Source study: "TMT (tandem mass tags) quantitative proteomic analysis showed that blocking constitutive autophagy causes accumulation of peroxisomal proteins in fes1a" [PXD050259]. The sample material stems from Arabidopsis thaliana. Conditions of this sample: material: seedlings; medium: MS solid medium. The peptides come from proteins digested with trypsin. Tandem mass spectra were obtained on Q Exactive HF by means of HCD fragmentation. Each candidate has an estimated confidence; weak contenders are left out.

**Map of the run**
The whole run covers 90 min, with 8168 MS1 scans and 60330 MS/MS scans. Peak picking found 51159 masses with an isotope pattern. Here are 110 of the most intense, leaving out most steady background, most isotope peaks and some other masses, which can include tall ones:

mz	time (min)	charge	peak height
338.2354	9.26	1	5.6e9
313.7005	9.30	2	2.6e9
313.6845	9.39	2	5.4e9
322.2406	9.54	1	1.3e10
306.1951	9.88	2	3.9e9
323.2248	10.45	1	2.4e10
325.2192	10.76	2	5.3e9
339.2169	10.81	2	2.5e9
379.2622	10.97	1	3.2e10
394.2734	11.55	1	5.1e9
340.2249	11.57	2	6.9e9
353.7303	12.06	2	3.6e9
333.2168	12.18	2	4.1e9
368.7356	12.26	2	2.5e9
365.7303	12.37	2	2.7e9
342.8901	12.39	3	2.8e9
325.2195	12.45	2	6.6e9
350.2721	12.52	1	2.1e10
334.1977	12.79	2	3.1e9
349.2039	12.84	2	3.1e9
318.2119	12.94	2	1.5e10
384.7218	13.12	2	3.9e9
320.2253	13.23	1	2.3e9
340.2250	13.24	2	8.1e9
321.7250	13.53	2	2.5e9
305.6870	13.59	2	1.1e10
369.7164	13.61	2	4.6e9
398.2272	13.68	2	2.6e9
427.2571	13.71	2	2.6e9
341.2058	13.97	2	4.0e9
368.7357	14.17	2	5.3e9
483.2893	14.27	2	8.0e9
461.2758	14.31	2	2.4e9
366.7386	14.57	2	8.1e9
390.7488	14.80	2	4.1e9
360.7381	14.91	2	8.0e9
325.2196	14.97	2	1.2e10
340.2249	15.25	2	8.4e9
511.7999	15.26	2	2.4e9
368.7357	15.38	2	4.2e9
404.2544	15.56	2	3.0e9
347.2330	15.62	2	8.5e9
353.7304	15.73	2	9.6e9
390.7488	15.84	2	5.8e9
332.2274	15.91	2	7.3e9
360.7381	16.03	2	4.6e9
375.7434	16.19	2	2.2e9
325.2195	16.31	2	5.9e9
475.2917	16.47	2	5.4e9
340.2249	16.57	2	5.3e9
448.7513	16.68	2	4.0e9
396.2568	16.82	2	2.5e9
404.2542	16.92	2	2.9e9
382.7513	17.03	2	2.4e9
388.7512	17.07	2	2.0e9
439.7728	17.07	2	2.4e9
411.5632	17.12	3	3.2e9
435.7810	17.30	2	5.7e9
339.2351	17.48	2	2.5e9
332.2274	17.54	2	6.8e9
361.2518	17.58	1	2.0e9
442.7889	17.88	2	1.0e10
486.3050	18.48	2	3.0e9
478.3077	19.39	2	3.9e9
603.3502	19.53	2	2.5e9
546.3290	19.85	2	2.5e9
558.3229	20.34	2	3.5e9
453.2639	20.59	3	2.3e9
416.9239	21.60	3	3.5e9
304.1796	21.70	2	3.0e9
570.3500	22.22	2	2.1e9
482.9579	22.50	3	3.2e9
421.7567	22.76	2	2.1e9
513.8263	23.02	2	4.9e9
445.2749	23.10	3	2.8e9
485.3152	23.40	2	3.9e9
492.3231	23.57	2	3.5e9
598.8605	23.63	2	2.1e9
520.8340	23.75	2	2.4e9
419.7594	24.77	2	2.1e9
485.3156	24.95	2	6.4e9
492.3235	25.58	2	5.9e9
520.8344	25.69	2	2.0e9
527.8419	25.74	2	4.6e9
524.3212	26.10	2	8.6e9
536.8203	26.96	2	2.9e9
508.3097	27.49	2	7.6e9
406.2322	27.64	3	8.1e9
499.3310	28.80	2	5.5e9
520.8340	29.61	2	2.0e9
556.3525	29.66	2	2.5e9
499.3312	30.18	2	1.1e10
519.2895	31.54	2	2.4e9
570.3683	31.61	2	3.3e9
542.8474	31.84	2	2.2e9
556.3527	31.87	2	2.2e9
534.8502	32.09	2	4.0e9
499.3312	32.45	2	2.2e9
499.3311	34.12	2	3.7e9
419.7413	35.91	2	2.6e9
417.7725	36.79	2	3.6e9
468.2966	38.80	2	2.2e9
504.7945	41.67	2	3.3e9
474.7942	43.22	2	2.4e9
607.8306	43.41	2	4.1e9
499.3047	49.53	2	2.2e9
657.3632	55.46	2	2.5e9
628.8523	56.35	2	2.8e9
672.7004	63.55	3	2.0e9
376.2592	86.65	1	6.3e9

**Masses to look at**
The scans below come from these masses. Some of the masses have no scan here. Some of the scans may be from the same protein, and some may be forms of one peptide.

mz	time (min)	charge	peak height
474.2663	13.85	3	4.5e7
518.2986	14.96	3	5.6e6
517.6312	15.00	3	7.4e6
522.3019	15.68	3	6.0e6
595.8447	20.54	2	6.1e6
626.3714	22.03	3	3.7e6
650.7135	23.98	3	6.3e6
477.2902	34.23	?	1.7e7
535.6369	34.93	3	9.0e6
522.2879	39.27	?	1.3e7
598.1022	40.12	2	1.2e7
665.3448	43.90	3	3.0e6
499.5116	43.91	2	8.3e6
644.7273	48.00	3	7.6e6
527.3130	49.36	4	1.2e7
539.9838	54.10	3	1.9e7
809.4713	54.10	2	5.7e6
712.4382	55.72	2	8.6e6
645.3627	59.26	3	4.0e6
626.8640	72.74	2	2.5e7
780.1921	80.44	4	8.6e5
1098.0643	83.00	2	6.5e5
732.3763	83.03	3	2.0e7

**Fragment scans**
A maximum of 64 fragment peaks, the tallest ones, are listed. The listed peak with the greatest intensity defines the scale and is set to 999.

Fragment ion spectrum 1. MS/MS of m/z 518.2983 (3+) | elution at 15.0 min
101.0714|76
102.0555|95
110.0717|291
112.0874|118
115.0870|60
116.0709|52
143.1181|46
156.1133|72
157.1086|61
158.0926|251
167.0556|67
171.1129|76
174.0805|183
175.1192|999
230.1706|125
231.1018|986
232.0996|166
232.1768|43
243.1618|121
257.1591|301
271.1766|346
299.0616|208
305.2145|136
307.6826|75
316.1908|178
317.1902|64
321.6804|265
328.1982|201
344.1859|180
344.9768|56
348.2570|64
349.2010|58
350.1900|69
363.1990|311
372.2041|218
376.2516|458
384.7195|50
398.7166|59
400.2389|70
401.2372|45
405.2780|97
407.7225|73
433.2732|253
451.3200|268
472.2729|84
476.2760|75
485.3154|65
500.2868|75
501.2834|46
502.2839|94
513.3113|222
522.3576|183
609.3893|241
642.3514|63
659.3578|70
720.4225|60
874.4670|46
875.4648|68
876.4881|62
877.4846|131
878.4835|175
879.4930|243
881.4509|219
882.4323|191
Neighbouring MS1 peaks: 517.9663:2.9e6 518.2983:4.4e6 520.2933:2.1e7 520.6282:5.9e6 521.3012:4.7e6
Explained peaks: b1 = 376.25 | b4-H2O++ = 363.20 | b2++ = 257.16 | H immonium = 110.07 | y1 = 451.32 | b3++ = 321.68 | y3 = 609.39 | b2 = 513.31 | b4++ = 372.20 | y2 = 522.36 | intact tag = 305.21 | E immonium = 102.06 | Q immonium = 101.07 | b5++ = 407.72 | a2 = 485.32 | a1 = 348.26 | b3 = 642.35 | y4-NH3 = 720.42 | b5-H2O++ = 398.72
Proposed peptide: (tmtpro)-AHETAQSAK(tmtpro) selected as M+2 (very high)

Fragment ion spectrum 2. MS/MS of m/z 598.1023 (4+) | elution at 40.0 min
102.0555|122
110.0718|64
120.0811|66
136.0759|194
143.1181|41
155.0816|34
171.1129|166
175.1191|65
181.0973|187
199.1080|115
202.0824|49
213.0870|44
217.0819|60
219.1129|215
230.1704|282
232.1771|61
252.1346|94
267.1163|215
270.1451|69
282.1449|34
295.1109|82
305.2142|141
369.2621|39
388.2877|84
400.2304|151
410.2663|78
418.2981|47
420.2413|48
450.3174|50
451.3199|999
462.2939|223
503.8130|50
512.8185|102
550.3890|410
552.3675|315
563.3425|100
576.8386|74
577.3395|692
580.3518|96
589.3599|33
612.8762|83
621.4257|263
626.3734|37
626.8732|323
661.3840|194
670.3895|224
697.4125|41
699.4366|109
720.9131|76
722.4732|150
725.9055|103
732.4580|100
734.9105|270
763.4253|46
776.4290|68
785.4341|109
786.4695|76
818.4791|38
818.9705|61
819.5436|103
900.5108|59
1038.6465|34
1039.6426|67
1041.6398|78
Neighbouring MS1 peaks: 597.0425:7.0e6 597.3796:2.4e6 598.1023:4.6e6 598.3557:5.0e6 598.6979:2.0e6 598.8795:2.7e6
Explained peaks: y1 = 451.32 | b5++ = 577.34 | y2 = 550.39 | b6++ = 626.87 | b8++ = 734.91 | y3 = 621.43 | b7++ = 670.39 | b3++ = 462.29 | b7-H2O++ = 661.38 | internal TP-H2O = 181.10 | internal AV = 171.11 | y4 = 722.47 | intact tag = 305.21 | E immonium = 102.06 | internal TP = 199.11 | b9++ = 785.43 | b8-H2O++ = 725.91 | b4++ = 512.82 | internal PTA-H2O = 252.13 | y5++ = 410.27 | internal PTA = 270.15 | b9-H2O++ = 776.43 | internal DT = 217.08 | b4-H2O++ = 503.81 | internal AV-CO = 143.12 | b1++ = 369.26
Proposed peptide: (tmtpro)-K(tmtpro)ADTEVSETPTAVK(tmtpro) selected as M+1 (very high)

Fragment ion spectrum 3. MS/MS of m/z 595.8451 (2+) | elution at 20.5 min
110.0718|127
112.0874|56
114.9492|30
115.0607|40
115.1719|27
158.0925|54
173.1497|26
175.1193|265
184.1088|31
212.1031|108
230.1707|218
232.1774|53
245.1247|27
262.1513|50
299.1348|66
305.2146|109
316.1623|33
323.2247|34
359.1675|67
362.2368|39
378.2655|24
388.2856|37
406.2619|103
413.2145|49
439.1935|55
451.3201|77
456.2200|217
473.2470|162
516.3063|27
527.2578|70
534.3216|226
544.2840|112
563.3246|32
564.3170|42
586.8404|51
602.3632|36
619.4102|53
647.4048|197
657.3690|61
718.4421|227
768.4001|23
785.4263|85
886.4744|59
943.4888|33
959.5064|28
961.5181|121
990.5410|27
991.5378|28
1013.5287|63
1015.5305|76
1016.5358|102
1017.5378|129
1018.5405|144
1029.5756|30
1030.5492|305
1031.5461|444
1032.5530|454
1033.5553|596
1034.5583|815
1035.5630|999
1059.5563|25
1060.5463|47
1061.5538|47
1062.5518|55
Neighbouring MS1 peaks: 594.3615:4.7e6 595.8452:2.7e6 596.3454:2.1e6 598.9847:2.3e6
Explained peaks: y1 = 175.12 | b4 = 718.44 | b2 = 534.32 | y4-NH3 = 456.22 | b3 = 647.40 | y4 = 473.25 | y5 = 544.28 | intact tag = 305.21 | b1 = 406.26 | y7 = 785.43 | y5-NH3 = 527.26 | y3-NH3 = 359.17 | internal PNS = 299.13 | y6 = 657.37 | R-NH3 immonium = 112.09 | y1-NH3 = 158.09 | a3 = 619.41 | p-H2O++ = 586.84 | y2 = 262.15 | b2-H2O = 516.31 | y2-NH3 = 245.12 | a1 = 378.27 | y7-NH3 = 768.40
Proposed peptide: (tmtpro)-TQIAPNSR (very high)

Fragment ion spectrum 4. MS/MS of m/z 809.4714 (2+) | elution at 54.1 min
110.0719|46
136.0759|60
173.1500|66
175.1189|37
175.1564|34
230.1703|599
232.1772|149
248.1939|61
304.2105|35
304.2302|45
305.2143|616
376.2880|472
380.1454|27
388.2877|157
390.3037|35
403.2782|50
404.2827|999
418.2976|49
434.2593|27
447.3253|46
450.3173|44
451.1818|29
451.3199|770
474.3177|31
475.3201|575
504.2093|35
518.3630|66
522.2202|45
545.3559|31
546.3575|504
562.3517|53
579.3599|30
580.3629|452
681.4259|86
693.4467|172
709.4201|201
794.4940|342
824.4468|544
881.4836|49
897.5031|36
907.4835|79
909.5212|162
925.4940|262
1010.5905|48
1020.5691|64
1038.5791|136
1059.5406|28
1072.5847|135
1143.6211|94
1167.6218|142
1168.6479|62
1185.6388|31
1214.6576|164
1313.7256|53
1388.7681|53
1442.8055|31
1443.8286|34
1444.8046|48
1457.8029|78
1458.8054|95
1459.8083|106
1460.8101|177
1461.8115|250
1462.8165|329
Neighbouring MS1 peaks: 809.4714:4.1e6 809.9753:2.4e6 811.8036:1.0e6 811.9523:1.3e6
Explained peaks: b1 = 404.28 | y1 = 451.32 | intact tag = 305.21 | b2 = 475.32 | b5 = 824.45 | b3 = 546.36 | a1 = 376.29 | y2 = 580.36 | y4 = 794.49 | b6 = 925.49 | b4 = 709.42 | y3 = 693.45 | y8 = 1214.66 | y5 = 909.52 | b8 = 1167.62 | b7 = 1038.58 | y6 = 1072.58 | y7 = 1143.62 | a4 = 681.43 | b6-H2O = 907.48 | a3 = 518.36 | b7-H2O = 1020.57 | Y immonium = 136.08 | y2-H2O = 562.35 | a7 = 1010.59 | a2 = 447.33 | a6 = 897.50 | internal AYDT = 451.18 | internal YDT = 380.15
Proposed peptide: (tmtpro)-VAAYDTIEK(tmtpro) (very high)

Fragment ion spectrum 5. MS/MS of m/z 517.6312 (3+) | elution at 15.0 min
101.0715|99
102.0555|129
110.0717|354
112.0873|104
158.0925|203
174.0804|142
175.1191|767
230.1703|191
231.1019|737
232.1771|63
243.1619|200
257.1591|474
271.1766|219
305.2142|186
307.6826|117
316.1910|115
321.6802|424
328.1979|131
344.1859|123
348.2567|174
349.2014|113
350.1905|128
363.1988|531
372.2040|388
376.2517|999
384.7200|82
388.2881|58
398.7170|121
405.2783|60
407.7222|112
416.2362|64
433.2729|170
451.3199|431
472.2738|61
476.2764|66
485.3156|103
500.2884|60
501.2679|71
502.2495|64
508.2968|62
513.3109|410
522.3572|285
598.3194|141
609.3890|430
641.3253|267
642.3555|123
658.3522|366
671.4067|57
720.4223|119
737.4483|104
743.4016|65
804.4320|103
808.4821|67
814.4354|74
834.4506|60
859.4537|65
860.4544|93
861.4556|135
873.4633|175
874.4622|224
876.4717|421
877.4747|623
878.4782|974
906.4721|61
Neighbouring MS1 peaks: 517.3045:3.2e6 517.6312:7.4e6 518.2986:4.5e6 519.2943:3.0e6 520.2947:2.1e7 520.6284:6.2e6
Explained peaks: b1 = 376.25 | b4-H2O++ = 363.20 | b2++ = 257.16 | y1 = 451.32 | y3 = 609.39 | b3++ = 321.68 | b2 = 513.31 | b4++ = 372.20 | H immonium = 110.07 | y2 = 522.36 | intact tag = 305.21 | a1 = 348.26 | E immonium = 102.06 | b3 = 642.36 | b5-H2O++ = 398.72 | y4-NH3 = 720.42 | b5++ = 407.72 | y4 = 737.45 | a2 = 485.32 | Q immonium = 101.07 | b5 = 814.44 | y5 = 808.48 | b4 = 743.40
Proposed peptide: (tmtpro)-AHETAQSAK(tmtpro) (very high)

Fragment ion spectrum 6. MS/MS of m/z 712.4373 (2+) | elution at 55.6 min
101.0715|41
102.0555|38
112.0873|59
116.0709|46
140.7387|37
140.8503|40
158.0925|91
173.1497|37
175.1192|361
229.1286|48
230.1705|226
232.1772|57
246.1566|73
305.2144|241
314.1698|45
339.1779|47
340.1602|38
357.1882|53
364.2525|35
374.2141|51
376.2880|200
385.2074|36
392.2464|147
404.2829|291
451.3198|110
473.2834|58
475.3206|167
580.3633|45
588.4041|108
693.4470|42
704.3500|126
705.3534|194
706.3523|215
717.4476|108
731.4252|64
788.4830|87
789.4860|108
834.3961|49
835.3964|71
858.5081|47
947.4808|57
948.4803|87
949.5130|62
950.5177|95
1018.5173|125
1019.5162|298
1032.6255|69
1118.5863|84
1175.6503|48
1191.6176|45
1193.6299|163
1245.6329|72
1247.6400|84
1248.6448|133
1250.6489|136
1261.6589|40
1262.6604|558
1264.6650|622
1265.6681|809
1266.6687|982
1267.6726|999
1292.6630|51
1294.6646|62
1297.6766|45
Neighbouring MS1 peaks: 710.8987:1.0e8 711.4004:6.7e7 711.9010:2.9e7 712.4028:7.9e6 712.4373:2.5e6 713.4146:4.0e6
Explained peaks: intact tag = 305.21 | b1 = 392.25 | y1 = 451.32 | y6 = 1032.63 | b4 = 731.43 | y2 = 580.36 | y3 = 693.45 | E immonium = 102.06 | a1 = 364.25
Proposed peptide: (tmtpro)-SPLEIEK(tmtpro) (low)
Likely co-fragmented peptide: (tmtpro)-VALEAC(cam)VQAR, 2+, precursor 710.90. Ions: y1 = 175.12 | y2 = 246.16 | y3 = 374.21 | y4 = 473.28 | b2 = 475.32 | b3 = 588.40 | y6 = 704.35 | b4 = 717.45 | b5 = 788.48

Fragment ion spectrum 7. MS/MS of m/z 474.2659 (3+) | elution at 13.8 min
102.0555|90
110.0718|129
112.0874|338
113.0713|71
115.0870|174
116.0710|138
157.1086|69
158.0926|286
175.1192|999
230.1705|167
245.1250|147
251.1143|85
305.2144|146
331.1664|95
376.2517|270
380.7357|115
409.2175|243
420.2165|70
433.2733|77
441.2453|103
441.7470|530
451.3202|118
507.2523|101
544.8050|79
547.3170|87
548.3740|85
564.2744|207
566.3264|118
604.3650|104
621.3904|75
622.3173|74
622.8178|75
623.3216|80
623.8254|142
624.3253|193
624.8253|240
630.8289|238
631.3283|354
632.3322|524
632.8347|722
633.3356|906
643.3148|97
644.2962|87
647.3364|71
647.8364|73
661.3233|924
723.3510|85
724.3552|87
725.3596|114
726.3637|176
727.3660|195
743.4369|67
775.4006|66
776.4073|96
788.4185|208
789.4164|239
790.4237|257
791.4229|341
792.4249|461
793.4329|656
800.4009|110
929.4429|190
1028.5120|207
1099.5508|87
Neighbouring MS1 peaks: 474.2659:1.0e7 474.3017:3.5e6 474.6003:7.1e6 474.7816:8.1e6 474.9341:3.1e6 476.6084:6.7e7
Explained peaks: y1 = 175.12 | y7 = 661.32 | R-NH3 immonium = 112.09 | y1-NH3 = 158.09 | b1 = 376.25 | y8++ = 409.22 | y6 = 564.27 | y10-NH3 = 1028.51 | y9-NH3 = 929.44 | y2-NH3 = 245.13 | intact tag = 305.21 | b4++ = 380.74 | y8-NH3 = 800.40 | b3 = 604.37 | y5 = 507.25 | y7-H2O = 643.31 | y7++ = 331.17 | E immonium = 102.06 | y7-NH3 = 644.30 | b8++ = 544.81 | y4 = 420.22 | y1-H2O = 157.11 | b4-NH3 = 743.44
Proposed peptide: (tmtpro)-AVERPGSSASR (very high)

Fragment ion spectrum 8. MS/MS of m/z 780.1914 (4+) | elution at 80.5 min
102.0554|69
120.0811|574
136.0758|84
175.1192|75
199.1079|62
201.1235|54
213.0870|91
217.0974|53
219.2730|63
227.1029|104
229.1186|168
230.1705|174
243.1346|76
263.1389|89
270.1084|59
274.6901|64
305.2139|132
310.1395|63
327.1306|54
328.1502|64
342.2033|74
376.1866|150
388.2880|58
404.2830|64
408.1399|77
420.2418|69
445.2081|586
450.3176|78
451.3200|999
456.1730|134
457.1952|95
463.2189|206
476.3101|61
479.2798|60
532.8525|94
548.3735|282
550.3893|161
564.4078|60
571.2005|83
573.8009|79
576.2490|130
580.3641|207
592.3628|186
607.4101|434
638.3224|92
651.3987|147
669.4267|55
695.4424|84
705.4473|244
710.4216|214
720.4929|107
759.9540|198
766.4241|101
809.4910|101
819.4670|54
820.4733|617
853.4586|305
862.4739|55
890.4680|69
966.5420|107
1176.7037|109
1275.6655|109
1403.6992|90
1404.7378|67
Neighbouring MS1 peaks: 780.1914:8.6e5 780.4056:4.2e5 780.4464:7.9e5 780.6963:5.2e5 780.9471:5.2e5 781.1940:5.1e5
Explained peaks: y1 = 451.32 | b5 = 820.47 | y3 = 607.41 | b4 = 705.45 | b3 = 592.36 | y2 = 550.39 | internal PDGGE = 456.17 | intact tag = 305.21 | y4 = 720.49 | internal PETE = 457.20 | internal LID = 342.20 | E immonium = 102.06 | internal PET = 328.15 | internal PET-H2O = 310.14 | b2 = 479.28 | internal PDG = 270.11 | internal PDGG = 327.13
Proposed peptide: (tmtpro)-SSLIDPDGGELVELIVPETEIGVK(tmtpro) (high)

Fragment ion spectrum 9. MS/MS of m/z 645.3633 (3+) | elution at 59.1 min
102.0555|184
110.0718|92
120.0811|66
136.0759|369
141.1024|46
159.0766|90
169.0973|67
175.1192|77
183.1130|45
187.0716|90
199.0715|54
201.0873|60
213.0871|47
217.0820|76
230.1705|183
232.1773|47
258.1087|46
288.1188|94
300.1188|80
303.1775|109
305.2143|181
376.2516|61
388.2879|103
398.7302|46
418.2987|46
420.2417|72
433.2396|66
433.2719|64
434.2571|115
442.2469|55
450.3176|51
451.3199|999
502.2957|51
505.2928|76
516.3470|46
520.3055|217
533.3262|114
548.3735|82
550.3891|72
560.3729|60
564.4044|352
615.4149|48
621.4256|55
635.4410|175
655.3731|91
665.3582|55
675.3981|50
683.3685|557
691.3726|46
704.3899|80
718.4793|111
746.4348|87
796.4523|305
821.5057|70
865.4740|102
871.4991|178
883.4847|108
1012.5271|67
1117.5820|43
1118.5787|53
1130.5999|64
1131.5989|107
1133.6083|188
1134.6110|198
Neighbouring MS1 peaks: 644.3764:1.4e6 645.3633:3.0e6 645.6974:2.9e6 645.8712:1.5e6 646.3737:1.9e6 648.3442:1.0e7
Explained peaks: y1 = 451.32 | b4 = 683.37 | Y immonium = 136.08 | y2 = 564.40 | b5 = 796.45 | b3 = 520.31 | E immonium = 102.06 | intact tag = 305.21 | y3 = 635.44 | b6 = 883.48 | b6-H2O = 865.47 | internal ETG = 288.12 | a4 = 655.37 | internal TG = 159.08 | internal GE = 187.07 | internal SE = 217.08 | y5 = 821.51 | b7 = 1012.53 | b2 = 433.27 | b1 = 376.25 | internal EA = 201.09 | b4-H2O = 665.36 | internal SE-H2O = 199.07 | b3-H2O = 502.30 | internal GEA = 258.11
Proposed peptide: (tmtpro)-AGSYLSETGEAIK(tmtpro) (very high)

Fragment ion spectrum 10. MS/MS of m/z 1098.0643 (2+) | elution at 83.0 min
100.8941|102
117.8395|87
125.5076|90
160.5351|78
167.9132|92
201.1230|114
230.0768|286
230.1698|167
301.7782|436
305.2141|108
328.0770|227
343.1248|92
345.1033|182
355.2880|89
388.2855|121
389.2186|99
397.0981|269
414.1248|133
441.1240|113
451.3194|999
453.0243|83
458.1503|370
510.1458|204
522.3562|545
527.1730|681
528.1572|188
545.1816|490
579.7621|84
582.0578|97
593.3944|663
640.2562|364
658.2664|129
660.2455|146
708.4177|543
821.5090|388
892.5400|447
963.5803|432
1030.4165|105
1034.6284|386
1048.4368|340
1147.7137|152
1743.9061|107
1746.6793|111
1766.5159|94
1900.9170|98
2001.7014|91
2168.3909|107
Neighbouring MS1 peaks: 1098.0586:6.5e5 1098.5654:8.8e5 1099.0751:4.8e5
Explained peaks: y1 = 451.32 | b5-H2O = 527.17 | y3 = 593.39 | y2 = 522.36 | y4 = 708.42 | b5 = 545.18 | y6 = 892.54 | y7 = 963.58 | y5 = 821.51 | y8 = 1034.63 | b4 = 458.15 | b6-H2O = 640.26 | b9 = 1048.44 | internal DN = 230.08 | b5-NH3 = 528.16 | internal DND = 345.10 | y9 = 1147.71 | b6 = 658.27 | internal SL = 201.12 | b4-NH3 = 441.12 | intact tag = 305.21 | b9-H2O = 1030.42 | internal QFL = 389.22 | b3 = 343.12
Proposed peptide: (ac)-ADNDSLDQFLAAAIDAAK(tmtpro) (very high)

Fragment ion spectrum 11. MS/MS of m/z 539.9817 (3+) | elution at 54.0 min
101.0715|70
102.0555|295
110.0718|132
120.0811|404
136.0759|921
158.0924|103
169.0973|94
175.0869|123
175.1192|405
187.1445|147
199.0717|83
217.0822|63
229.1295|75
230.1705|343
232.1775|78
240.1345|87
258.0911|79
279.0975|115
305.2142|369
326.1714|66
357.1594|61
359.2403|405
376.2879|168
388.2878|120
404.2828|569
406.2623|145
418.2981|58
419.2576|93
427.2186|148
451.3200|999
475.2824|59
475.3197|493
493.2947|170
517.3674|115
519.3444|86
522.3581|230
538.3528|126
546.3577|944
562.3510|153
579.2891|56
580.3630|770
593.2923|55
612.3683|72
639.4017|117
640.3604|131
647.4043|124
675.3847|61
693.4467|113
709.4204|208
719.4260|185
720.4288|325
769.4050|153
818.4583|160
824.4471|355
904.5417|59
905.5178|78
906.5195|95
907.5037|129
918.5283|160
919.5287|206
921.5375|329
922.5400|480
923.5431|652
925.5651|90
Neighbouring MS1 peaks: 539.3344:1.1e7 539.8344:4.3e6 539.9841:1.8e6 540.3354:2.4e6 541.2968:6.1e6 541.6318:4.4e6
Same neutral mass as scan 4, at another charge and at about the same time. The peaks in common include that scan's b1, b2, b3, b4, b5, y1, y2 and y3.
Explained peaks: y1 = 451.32 | b3 = 546.36 | Y immonium = 136.08 | y2 = 580.36 | b1 = 404.28 | b2 = 475.32 | intact tag = 305.21 | b5 = 824.45 | E immonium = 102.06 | b4 = 709.42 | a1 = 376.29 | y2-H2O = 562.35 | y3 = 693.45
Proposed peptide: (tmtpro)-VAAYDTIEK(tmtpro) (very high)

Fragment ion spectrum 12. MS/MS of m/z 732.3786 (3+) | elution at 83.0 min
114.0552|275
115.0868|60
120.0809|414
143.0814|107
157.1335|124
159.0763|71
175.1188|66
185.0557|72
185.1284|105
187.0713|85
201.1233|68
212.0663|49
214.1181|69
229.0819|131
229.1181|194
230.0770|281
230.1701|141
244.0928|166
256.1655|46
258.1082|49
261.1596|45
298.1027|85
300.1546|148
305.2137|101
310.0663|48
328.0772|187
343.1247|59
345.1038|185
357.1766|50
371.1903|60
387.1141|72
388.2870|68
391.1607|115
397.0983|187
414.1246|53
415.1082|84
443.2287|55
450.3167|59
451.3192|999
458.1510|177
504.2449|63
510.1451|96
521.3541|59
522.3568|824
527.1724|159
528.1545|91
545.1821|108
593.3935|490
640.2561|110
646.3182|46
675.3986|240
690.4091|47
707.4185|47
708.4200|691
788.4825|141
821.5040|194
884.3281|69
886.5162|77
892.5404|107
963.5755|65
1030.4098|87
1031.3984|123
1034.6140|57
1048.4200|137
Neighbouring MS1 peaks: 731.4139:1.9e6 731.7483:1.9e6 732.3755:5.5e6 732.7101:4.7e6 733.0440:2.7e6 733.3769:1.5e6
The same neutral mass as scan 10, in a different charge state and at about the same time. Shared peaks include scan 10's y1, y2, y3, y4, y5, y6, y7 and y8.
Explained peaks: y1 = 451.32 | y2 = 522.36 | y4 = 708.42 | y3 = 593.39 | F immonium = 120.08 | internal DN = 230.08 | b1 = 114.06 | internal LD = 229.12 | y5 = 821.50 | internal DND = 345.10 | b4 = 458.15 | internal DQ = 244.09 | b5-H2O = 527.17 | internal AID = 300.15 | b9 = 1048.42 | b2 = 229.08 | internal LA-CO = 157.13 | b9-NH3 = 1031.40 | internal DQF = 391.16 | b6-H2O = 640.26 | b5 = 545.18 | internal AA = 143.08 | y6 = 892.54 | internal LA = 185.13 | intact tag = 305.21 | b5-NH3 = 528.15 | b9-H2O = 1030.41 | internal DA = 187.07 | internal DA-CO = 159.08 | b8-NH3 = 884.33 | internal AAA = 214.12 | internal SL = 201.12 | y7 = 963.58 | internal LDQF = 504.24 | internal AA-CO = 115.09 | internal AAID = 371.19 | b3 = 343.12 | y8 = 1034.61 | internal LDQ = 357.18 | internal DAA = 258.11 | y4-H2O = 690.41 | internal LAA = 256.17 | internal FL = 261.16
Proposed peptide: (ac)-ADNDSLDQFLAAAIDAAK(tmtpro) (very high)

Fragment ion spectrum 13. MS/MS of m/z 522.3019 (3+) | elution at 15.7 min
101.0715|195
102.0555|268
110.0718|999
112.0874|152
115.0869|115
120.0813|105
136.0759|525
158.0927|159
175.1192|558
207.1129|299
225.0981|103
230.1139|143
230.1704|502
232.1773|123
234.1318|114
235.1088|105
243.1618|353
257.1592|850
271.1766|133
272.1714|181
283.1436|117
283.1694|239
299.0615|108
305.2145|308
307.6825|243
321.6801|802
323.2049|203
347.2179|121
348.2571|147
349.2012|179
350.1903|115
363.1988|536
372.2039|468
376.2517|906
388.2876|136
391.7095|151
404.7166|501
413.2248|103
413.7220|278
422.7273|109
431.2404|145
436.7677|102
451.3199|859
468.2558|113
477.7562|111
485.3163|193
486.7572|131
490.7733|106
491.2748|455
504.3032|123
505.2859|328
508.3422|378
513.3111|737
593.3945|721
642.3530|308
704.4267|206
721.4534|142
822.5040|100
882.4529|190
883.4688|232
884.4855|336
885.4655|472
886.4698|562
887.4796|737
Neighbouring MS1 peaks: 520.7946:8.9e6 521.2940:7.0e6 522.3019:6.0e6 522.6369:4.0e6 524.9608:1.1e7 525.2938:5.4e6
Explained peaks: H immonium = 110.07 | b1 = 376.25 | y1 = 451.32 | b2++ = 257.16 | b3++ = 321.68 | b2 = 513.31 | y3 = 593.39 | b4-H2O++ = 363.20 | b4++ = 372.20 | b3 = 642.35 | intact tag = 305.21 | b5-H2O++ = 413.72 | E immonium = 102.06 | y4-NH3 = 704.43 | Q immonium = 101.07 | a2 = 485.32 | a1 = 348.26 | internal TQ = 230.11 | y4 = 721.45 | b6++ = 486.76 | b6-H2O++ = 477.76 | b5++ = 422.73 | y5 = 822.50
Proposed peptide: (tmtpro)-AHETTQAAK(tmtpro) (very high)

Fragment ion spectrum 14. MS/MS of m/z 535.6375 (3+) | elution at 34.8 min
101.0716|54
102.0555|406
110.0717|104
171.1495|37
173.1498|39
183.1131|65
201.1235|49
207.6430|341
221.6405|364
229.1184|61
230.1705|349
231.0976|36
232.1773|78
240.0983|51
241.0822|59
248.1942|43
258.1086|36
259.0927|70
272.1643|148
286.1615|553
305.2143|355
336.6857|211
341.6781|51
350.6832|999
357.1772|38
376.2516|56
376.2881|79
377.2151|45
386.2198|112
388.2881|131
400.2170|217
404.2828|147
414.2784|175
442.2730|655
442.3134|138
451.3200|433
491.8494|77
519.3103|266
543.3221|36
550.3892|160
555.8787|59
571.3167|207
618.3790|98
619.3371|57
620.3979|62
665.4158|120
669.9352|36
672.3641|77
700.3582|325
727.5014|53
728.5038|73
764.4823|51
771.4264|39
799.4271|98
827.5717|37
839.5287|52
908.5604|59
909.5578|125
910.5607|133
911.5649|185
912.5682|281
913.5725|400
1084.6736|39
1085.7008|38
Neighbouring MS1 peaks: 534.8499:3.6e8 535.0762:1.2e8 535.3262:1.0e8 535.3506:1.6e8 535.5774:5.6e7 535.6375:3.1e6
Explained peaks: none made
Proposed peptide: unknown

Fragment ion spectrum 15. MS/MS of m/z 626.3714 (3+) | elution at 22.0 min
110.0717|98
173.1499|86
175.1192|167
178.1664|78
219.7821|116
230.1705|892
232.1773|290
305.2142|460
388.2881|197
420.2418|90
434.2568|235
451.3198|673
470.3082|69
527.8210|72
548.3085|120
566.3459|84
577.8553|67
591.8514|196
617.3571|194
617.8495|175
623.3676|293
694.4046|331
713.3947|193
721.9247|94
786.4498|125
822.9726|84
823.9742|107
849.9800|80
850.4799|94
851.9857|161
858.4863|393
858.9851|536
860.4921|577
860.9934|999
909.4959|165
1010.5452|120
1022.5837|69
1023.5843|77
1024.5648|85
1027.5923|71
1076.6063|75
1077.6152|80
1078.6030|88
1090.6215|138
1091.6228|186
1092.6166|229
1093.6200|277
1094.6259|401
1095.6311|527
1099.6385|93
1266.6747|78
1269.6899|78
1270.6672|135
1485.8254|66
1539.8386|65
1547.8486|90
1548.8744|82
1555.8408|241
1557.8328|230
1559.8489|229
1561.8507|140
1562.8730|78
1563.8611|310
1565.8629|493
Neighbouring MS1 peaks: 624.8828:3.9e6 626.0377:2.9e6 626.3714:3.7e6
Explained peaks: y1 = 451.32 | intact tag = 305.21 | y4 = 694.40 | y3 = 623.37 | b1 = 434.26 | b5++ = 591.85 | b8++ = 713.39 | y6 = 909.50 | y7 = 1010.55 | y8++ = 721.92 | y2 = 566.35 | b4++ = 527.82
Proposed peptide: (tmtpro)-EK(tmtpro)TSQAGDK(tmtpro) selected as M+1 (very high)

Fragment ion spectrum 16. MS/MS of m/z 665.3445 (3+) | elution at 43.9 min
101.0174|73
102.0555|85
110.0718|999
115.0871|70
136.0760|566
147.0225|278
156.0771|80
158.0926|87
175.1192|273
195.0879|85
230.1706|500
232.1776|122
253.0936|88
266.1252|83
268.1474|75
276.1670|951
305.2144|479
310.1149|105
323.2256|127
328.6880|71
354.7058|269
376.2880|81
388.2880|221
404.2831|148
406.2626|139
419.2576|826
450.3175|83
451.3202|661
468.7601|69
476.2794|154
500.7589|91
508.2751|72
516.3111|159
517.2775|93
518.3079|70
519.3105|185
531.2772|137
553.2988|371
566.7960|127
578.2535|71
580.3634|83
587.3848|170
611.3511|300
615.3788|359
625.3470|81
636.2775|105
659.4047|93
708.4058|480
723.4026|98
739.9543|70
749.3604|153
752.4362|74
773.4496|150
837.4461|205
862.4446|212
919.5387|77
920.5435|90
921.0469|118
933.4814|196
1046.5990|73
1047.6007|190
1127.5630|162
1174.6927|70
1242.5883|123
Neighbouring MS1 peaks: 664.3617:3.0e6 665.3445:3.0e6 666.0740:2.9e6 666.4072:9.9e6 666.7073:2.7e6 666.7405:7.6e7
Explained peaks: H immonium = 110.07 | y2 = 276.17 | b1 = 419.26 | intact tag = 305.21 | b3 = 615.38 | y1 = 175.12 | y7 = 862.44 | y8 = 933.48 | a3 = 587.38 | y10 = 1127.56 | b2 = 516.31 | y6 = 749.36 | b7++ = 531.28 | b8++ = 566.80 | y11 = 1242.59 | internal HN(deam)G = 310.11 | y5 = 636.28 | y1-NH3 = 158.09 | internal GHA = 266.13 | b4 = 752.44
Proposed peptide: (tmtpro)-NPVHN(deam)GHALLMNDTR (very high)

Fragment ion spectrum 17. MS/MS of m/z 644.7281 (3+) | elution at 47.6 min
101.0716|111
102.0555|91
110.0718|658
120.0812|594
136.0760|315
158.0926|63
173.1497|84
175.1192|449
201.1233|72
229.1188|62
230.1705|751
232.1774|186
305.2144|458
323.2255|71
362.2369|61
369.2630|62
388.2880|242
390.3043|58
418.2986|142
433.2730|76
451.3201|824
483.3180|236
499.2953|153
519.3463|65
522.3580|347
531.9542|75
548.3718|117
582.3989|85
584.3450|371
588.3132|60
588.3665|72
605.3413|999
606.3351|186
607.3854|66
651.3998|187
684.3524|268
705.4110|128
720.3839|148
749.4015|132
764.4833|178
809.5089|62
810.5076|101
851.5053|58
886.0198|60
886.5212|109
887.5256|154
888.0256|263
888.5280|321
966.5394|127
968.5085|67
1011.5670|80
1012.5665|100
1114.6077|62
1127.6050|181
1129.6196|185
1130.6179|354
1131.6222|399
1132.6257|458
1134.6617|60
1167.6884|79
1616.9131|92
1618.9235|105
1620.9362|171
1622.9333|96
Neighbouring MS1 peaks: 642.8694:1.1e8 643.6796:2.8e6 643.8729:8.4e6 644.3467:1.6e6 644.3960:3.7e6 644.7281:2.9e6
Explained peaks: y1 = 451.32 | intact tag = 305.21 | b5++ = 584.35 | y2 = 522.36 | b3++ = 483.32 | y3 = 651.40 | y4 = 764.48 | b7++ = 705.41 | y6 = 966.54 | E immonium = 102.06 | b5 = 1167.69 | b1++ = 369.26
Proposed peptide: (tmtpro)-K(tmtpro)LDSDIEAK(tmtpro) selected as M+1 (high)

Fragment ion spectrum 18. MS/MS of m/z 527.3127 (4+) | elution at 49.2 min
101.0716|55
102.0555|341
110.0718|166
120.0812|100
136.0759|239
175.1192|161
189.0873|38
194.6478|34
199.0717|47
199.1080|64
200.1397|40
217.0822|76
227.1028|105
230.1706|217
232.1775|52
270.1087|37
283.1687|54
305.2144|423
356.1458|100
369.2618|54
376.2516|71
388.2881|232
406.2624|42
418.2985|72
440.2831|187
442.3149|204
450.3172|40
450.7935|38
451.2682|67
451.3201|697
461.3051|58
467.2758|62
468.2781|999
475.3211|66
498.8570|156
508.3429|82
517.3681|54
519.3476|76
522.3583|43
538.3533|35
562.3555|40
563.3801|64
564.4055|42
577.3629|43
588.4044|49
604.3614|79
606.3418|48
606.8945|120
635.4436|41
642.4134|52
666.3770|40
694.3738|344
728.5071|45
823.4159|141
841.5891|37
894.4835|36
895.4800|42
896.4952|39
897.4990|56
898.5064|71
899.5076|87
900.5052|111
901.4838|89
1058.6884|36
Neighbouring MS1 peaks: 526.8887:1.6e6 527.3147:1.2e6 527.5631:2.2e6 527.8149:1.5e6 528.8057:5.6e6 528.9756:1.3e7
Explained peaks: y1 = 451.32 | intact tag = 305.21 | b3 = 694.37 | E immonium = 102.06 | b4 = 823.42 | y6++ = 642.41 | a3 = 666.38 | y2-H2O = 562.36
Proposed peptide: (tmtpro)-M(ox)LEEK(tmtpro)LGTEK(tmtpro) (very low)

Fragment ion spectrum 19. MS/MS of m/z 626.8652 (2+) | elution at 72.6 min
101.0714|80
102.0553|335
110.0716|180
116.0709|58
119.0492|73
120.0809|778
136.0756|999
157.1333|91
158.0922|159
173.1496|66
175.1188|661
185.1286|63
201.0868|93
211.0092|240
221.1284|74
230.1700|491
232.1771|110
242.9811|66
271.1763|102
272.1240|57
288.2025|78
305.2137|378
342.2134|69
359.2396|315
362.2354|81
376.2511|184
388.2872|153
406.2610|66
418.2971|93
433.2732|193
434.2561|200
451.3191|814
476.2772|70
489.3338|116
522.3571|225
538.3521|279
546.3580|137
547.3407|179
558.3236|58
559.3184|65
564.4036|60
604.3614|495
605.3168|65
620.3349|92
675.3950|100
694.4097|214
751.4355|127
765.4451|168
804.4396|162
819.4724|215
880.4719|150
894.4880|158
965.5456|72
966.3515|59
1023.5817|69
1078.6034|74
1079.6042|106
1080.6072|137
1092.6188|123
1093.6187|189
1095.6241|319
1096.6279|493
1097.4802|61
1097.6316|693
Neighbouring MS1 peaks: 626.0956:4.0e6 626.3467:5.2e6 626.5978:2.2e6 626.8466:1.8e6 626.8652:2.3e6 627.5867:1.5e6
Explained peaks: F immonium = 120.08 | y1 = 175.12 | intact tag = 305.21 | E immonium = 102.06 | y3 = 359.24 | y7 = 819.47 | b3 = 694.41 | b1 = 434.26 | b2 = 547.34 | b4 = 765.45 | y1-NH3 = 158.09 | b5 = 894.49 | y2-NH3 = 271.18 | y2 = 288.20 | b7 = 1078.60 | y3-NH3 = 342.21 | a1 = 406.26 | y5 = 559.32 | internal AEA = 272.12
Proposed peptide: (tmtpro)-ELFAEALR (very high)

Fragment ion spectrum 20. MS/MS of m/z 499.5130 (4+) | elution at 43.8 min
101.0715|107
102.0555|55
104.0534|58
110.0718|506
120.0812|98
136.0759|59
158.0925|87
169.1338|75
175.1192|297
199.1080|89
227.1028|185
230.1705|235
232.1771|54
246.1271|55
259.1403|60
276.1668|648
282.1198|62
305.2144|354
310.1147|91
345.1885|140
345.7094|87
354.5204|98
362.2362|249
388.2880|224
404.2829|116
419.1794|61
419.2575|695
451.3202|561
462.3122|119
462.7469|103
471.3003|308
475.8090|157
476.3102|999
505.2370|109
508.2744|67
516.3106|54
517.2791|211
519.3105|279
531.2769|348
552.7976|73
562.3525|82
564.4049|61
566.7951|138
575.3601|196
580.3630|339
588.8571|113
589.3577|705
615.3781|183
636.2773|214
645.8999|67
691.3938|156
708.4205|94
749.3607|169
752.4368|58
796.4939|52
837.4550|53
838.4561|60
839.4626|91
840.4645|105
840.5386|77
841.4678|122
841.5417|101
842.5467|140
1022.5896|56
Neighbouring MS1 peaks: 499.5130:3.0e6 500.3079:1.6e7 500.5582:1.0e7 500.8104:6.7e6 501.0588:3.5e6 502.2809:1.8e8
Explained peaks: b1 = 419.26 | y2 = 276.17 | H immonium = 110.07 | intact tag = 305.21 | b7++ = 531.28 | y1 = 175.12 | y5 = 636.28 | b3 = 615.38 | y6 = 749.36 | b8++ = 566.80 | y4 = 505.24 | b6++ = 462.75 | b7+++ = 354.52 | internal HN(deam)G = 310.11 | y1-NH3 = 158.09 | y2-NH3 = 259.14 | b4 = 752.44 | M immonium = 104.05 | b2 = 516.31
Proposed peptide: (tmtpro)-NPVHN(deam)GHALLMNDTR selected as M+1 (high)

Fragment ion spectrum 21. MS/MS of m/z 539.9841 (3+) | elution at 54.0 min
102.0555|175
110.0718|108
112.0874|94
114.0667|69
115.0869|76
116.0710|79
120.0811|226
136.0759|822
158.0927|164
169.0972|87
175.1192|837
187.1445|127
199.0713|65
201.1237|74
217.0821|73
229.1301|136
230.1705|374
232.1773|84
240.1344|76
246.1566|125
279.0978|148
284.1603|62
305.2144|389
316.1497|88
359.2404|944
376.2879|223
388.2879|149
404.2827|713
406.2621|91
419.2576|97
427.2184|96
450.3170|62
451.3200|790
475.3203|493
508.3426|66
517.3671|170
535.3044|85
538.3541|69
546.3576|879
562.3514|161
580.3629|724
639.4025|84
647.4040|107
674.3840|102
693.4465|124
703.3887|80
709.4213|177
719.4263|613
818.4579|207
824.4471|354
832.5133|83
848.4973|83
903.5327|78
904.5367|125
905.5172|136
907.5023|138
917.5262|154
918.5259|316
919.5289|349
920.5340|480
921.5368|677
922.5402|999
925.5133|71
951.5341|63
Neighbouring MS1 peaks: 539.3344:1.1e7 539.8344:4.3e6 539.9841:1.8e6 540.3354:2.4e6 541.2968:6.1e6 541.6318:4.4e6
Same neutral mass as scan 4, in a different charge state and at about the same time. The peaks in common include that scan's b1, b2, b3, b4, b5, y1, y2 and y3.
Explained peaks: b3 = 546.36 | Y immonium = 136.08 | y1 = 451.32 | y2 = 580.36 | b1 = 404.28 | b2 = 475.32 | intact tag = 305.21 | b5 = 824.45 | a1 = 376.29 | b4 = 709.42 | E immonium = 102.06 | y2-H2O = 562.35 | y3 = 693.45
Proposed peptide: (tmtpro)-VAAYDTIEK(tmtpro) (very high)

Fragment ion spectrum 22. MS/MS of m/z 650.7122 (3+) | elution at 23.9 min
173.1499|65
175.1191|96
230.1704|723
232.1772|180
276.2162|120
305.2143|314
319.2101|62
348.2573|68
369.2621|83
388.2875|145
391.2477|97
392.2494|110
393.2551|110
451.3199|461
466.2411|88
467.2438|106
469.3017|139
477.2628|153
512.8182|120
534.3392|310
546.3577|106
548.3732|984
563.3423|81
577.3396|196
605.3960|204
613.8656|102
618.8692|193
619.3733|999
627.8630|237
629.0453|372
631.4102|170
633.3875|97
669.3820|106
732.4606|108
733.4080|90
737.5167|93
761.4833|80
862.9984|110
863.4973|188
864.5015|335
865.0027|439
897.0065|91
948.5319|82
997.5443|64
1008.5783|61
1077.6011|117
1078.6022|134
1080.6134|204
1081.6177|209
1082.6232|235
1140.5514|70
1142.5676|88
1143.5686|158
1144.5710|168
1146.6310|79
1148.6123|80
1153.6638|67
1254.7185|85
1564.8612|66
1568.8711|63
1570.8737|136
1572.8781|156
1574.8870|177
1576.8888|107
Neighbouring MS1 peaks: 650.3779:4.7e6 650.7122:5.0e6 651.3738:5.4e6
Explained peaks: y2 = 548.37 | y1 = 451.32 | p-CH4SO+++ = 629.05 | intact tag = 305.21 | b6++ = 627.86 | b5++ = 577.34 | y3-CH4SO = 631.41 | b3++ = 469.30 | b4++ = 512.82 | y4-CH4SO = 732.46 | b1 = 737.52 | b6 = 1254.72 | b1++ = 369.26 | y6-CH4SO = 948.53 | y8-CH4SO = 1148.61 | b5 = 1153.66
Proposed peptide: (tmtpro)-K(tmtpro)AESETM(ox)PK(tmtpro) selected as M+1 (very high)

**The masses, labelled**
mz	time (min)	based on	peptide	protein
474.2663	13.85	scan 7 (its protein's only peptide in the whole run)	(tmtpro)-AVERPGSSASR	EIF4B2 (rests on one peptide)
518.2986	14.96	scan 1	(tmtpro)-AHETAQSAK(tmtpro) selected as M+2	LEA29 (or a close relative)
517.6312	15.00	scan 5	(tmtpro)-AHETAQSAK(tmtpro)	LEA29 (or a close relative)
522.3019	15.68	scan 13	(tmtpro)-AHETTQAAK(tmtpro)	LEA29
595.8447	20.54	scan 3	(tmtpro)-TQIAPNSR	peptidyl-tRNA hydrolase (A0A7G2FBD9)
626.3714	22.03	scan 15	(tmtpro)-EK(tmtpro)TSQAGDK(tmtpro) selected as M+1	LEA29
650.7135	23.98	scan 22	(tmtpro)-K(tmtpro)AESETM(ox)PK(tmtpro) selected as M+1	APS2
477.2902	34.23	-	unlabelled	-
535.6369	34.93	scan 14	unlabelled	-
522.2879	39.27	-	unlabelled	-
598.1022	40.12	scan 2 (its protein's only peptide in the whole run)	(tmtpro)-K(tmtpro)ADTEVSETPTAVK(tmtpro) selected as M+1	EIF4B2 (rests on one peptide)
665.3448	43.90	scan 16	(tmtpro)-NPVHN(deam)GHALLMNDTR	APS2
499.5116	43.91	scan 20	(tmtpro)-NPVHN(deam)GHALLMNDTR selected as M+1	APS2
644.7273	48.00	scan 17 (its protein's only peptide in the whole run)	(tmtpro)-K(tmtpro)LDSDIEAK(tmtpro) selected as M+1	EIF4B2 (rests on one peptide)
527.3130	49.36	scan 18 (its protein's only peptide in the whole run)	(tmtpro)-M(ox)LEEK(tmtpro)LGTEK(tmtpro) (only a guess)	hypothetical protein (A0A7G2DS30), if the peptide is right (rests on one peptide)
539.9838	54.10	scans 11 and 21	(tmtpro)-VAAYDTIEK(tmtpro)	APS2
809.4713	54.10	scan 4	(tmtpro)-VAAYDTIEK(tmtpro)	APS2
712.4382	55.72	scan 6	(tmtpro)-SPLEIEK(tmtpro) (only a guess)	peptidyl-tRNA hydrolase (A0A7G2FBD9), if the peptide is right
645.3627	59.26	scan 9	(tmtpro)-AGSYLSETGEAIK(tmtpro)	LEA29
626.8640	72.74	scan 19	(tmtpro)-ELFAEALR	VTC4
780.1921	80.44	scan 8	(tmtpro)-SSLIDPDGGELVELIVPETEIGVK(tmtpro)	APS2
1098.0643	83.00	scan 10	(ac)-ADNDSLDQFLAAAIDAAK(tmtpro)	VTC4
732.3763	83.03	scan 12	(ac)-ADNDSLDQFLAAAIDAAK(tmtpro)	VTC4

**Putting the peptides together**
- Scans 1, 5, 9, 13 and 15: 4 peptides of Late embryogenesis abundant protein 29 (LEA29, Q9LW12). These scans cover residues 50-58, 94-111 and 119-131 of its 225 residues. 1 of the peptides could also come from a close relative.
- Scans 2, 7 and 17: 3 peptides of Eukaryotic translation initiation factor 4B2 (EIF4B2, Q9SAD7). These scans cover residues 275-288, 314-322 and 469-479 of its 549 residues.
- Scans 4, 8, 11, 16, 20, 21 and 22: 4 peptides of ATP sulfurylase 2 (APS2, Q43870). These scans cover residues 62-94, 264-278 and 404-412 of its 476 residues.
- Scans 10, 12 and 19: 2 peptides of Inositol-phosphate phosphatase (VTC4, Q9M8S8). These scans cover residues 2-19 and 260-267 of its 271 residues.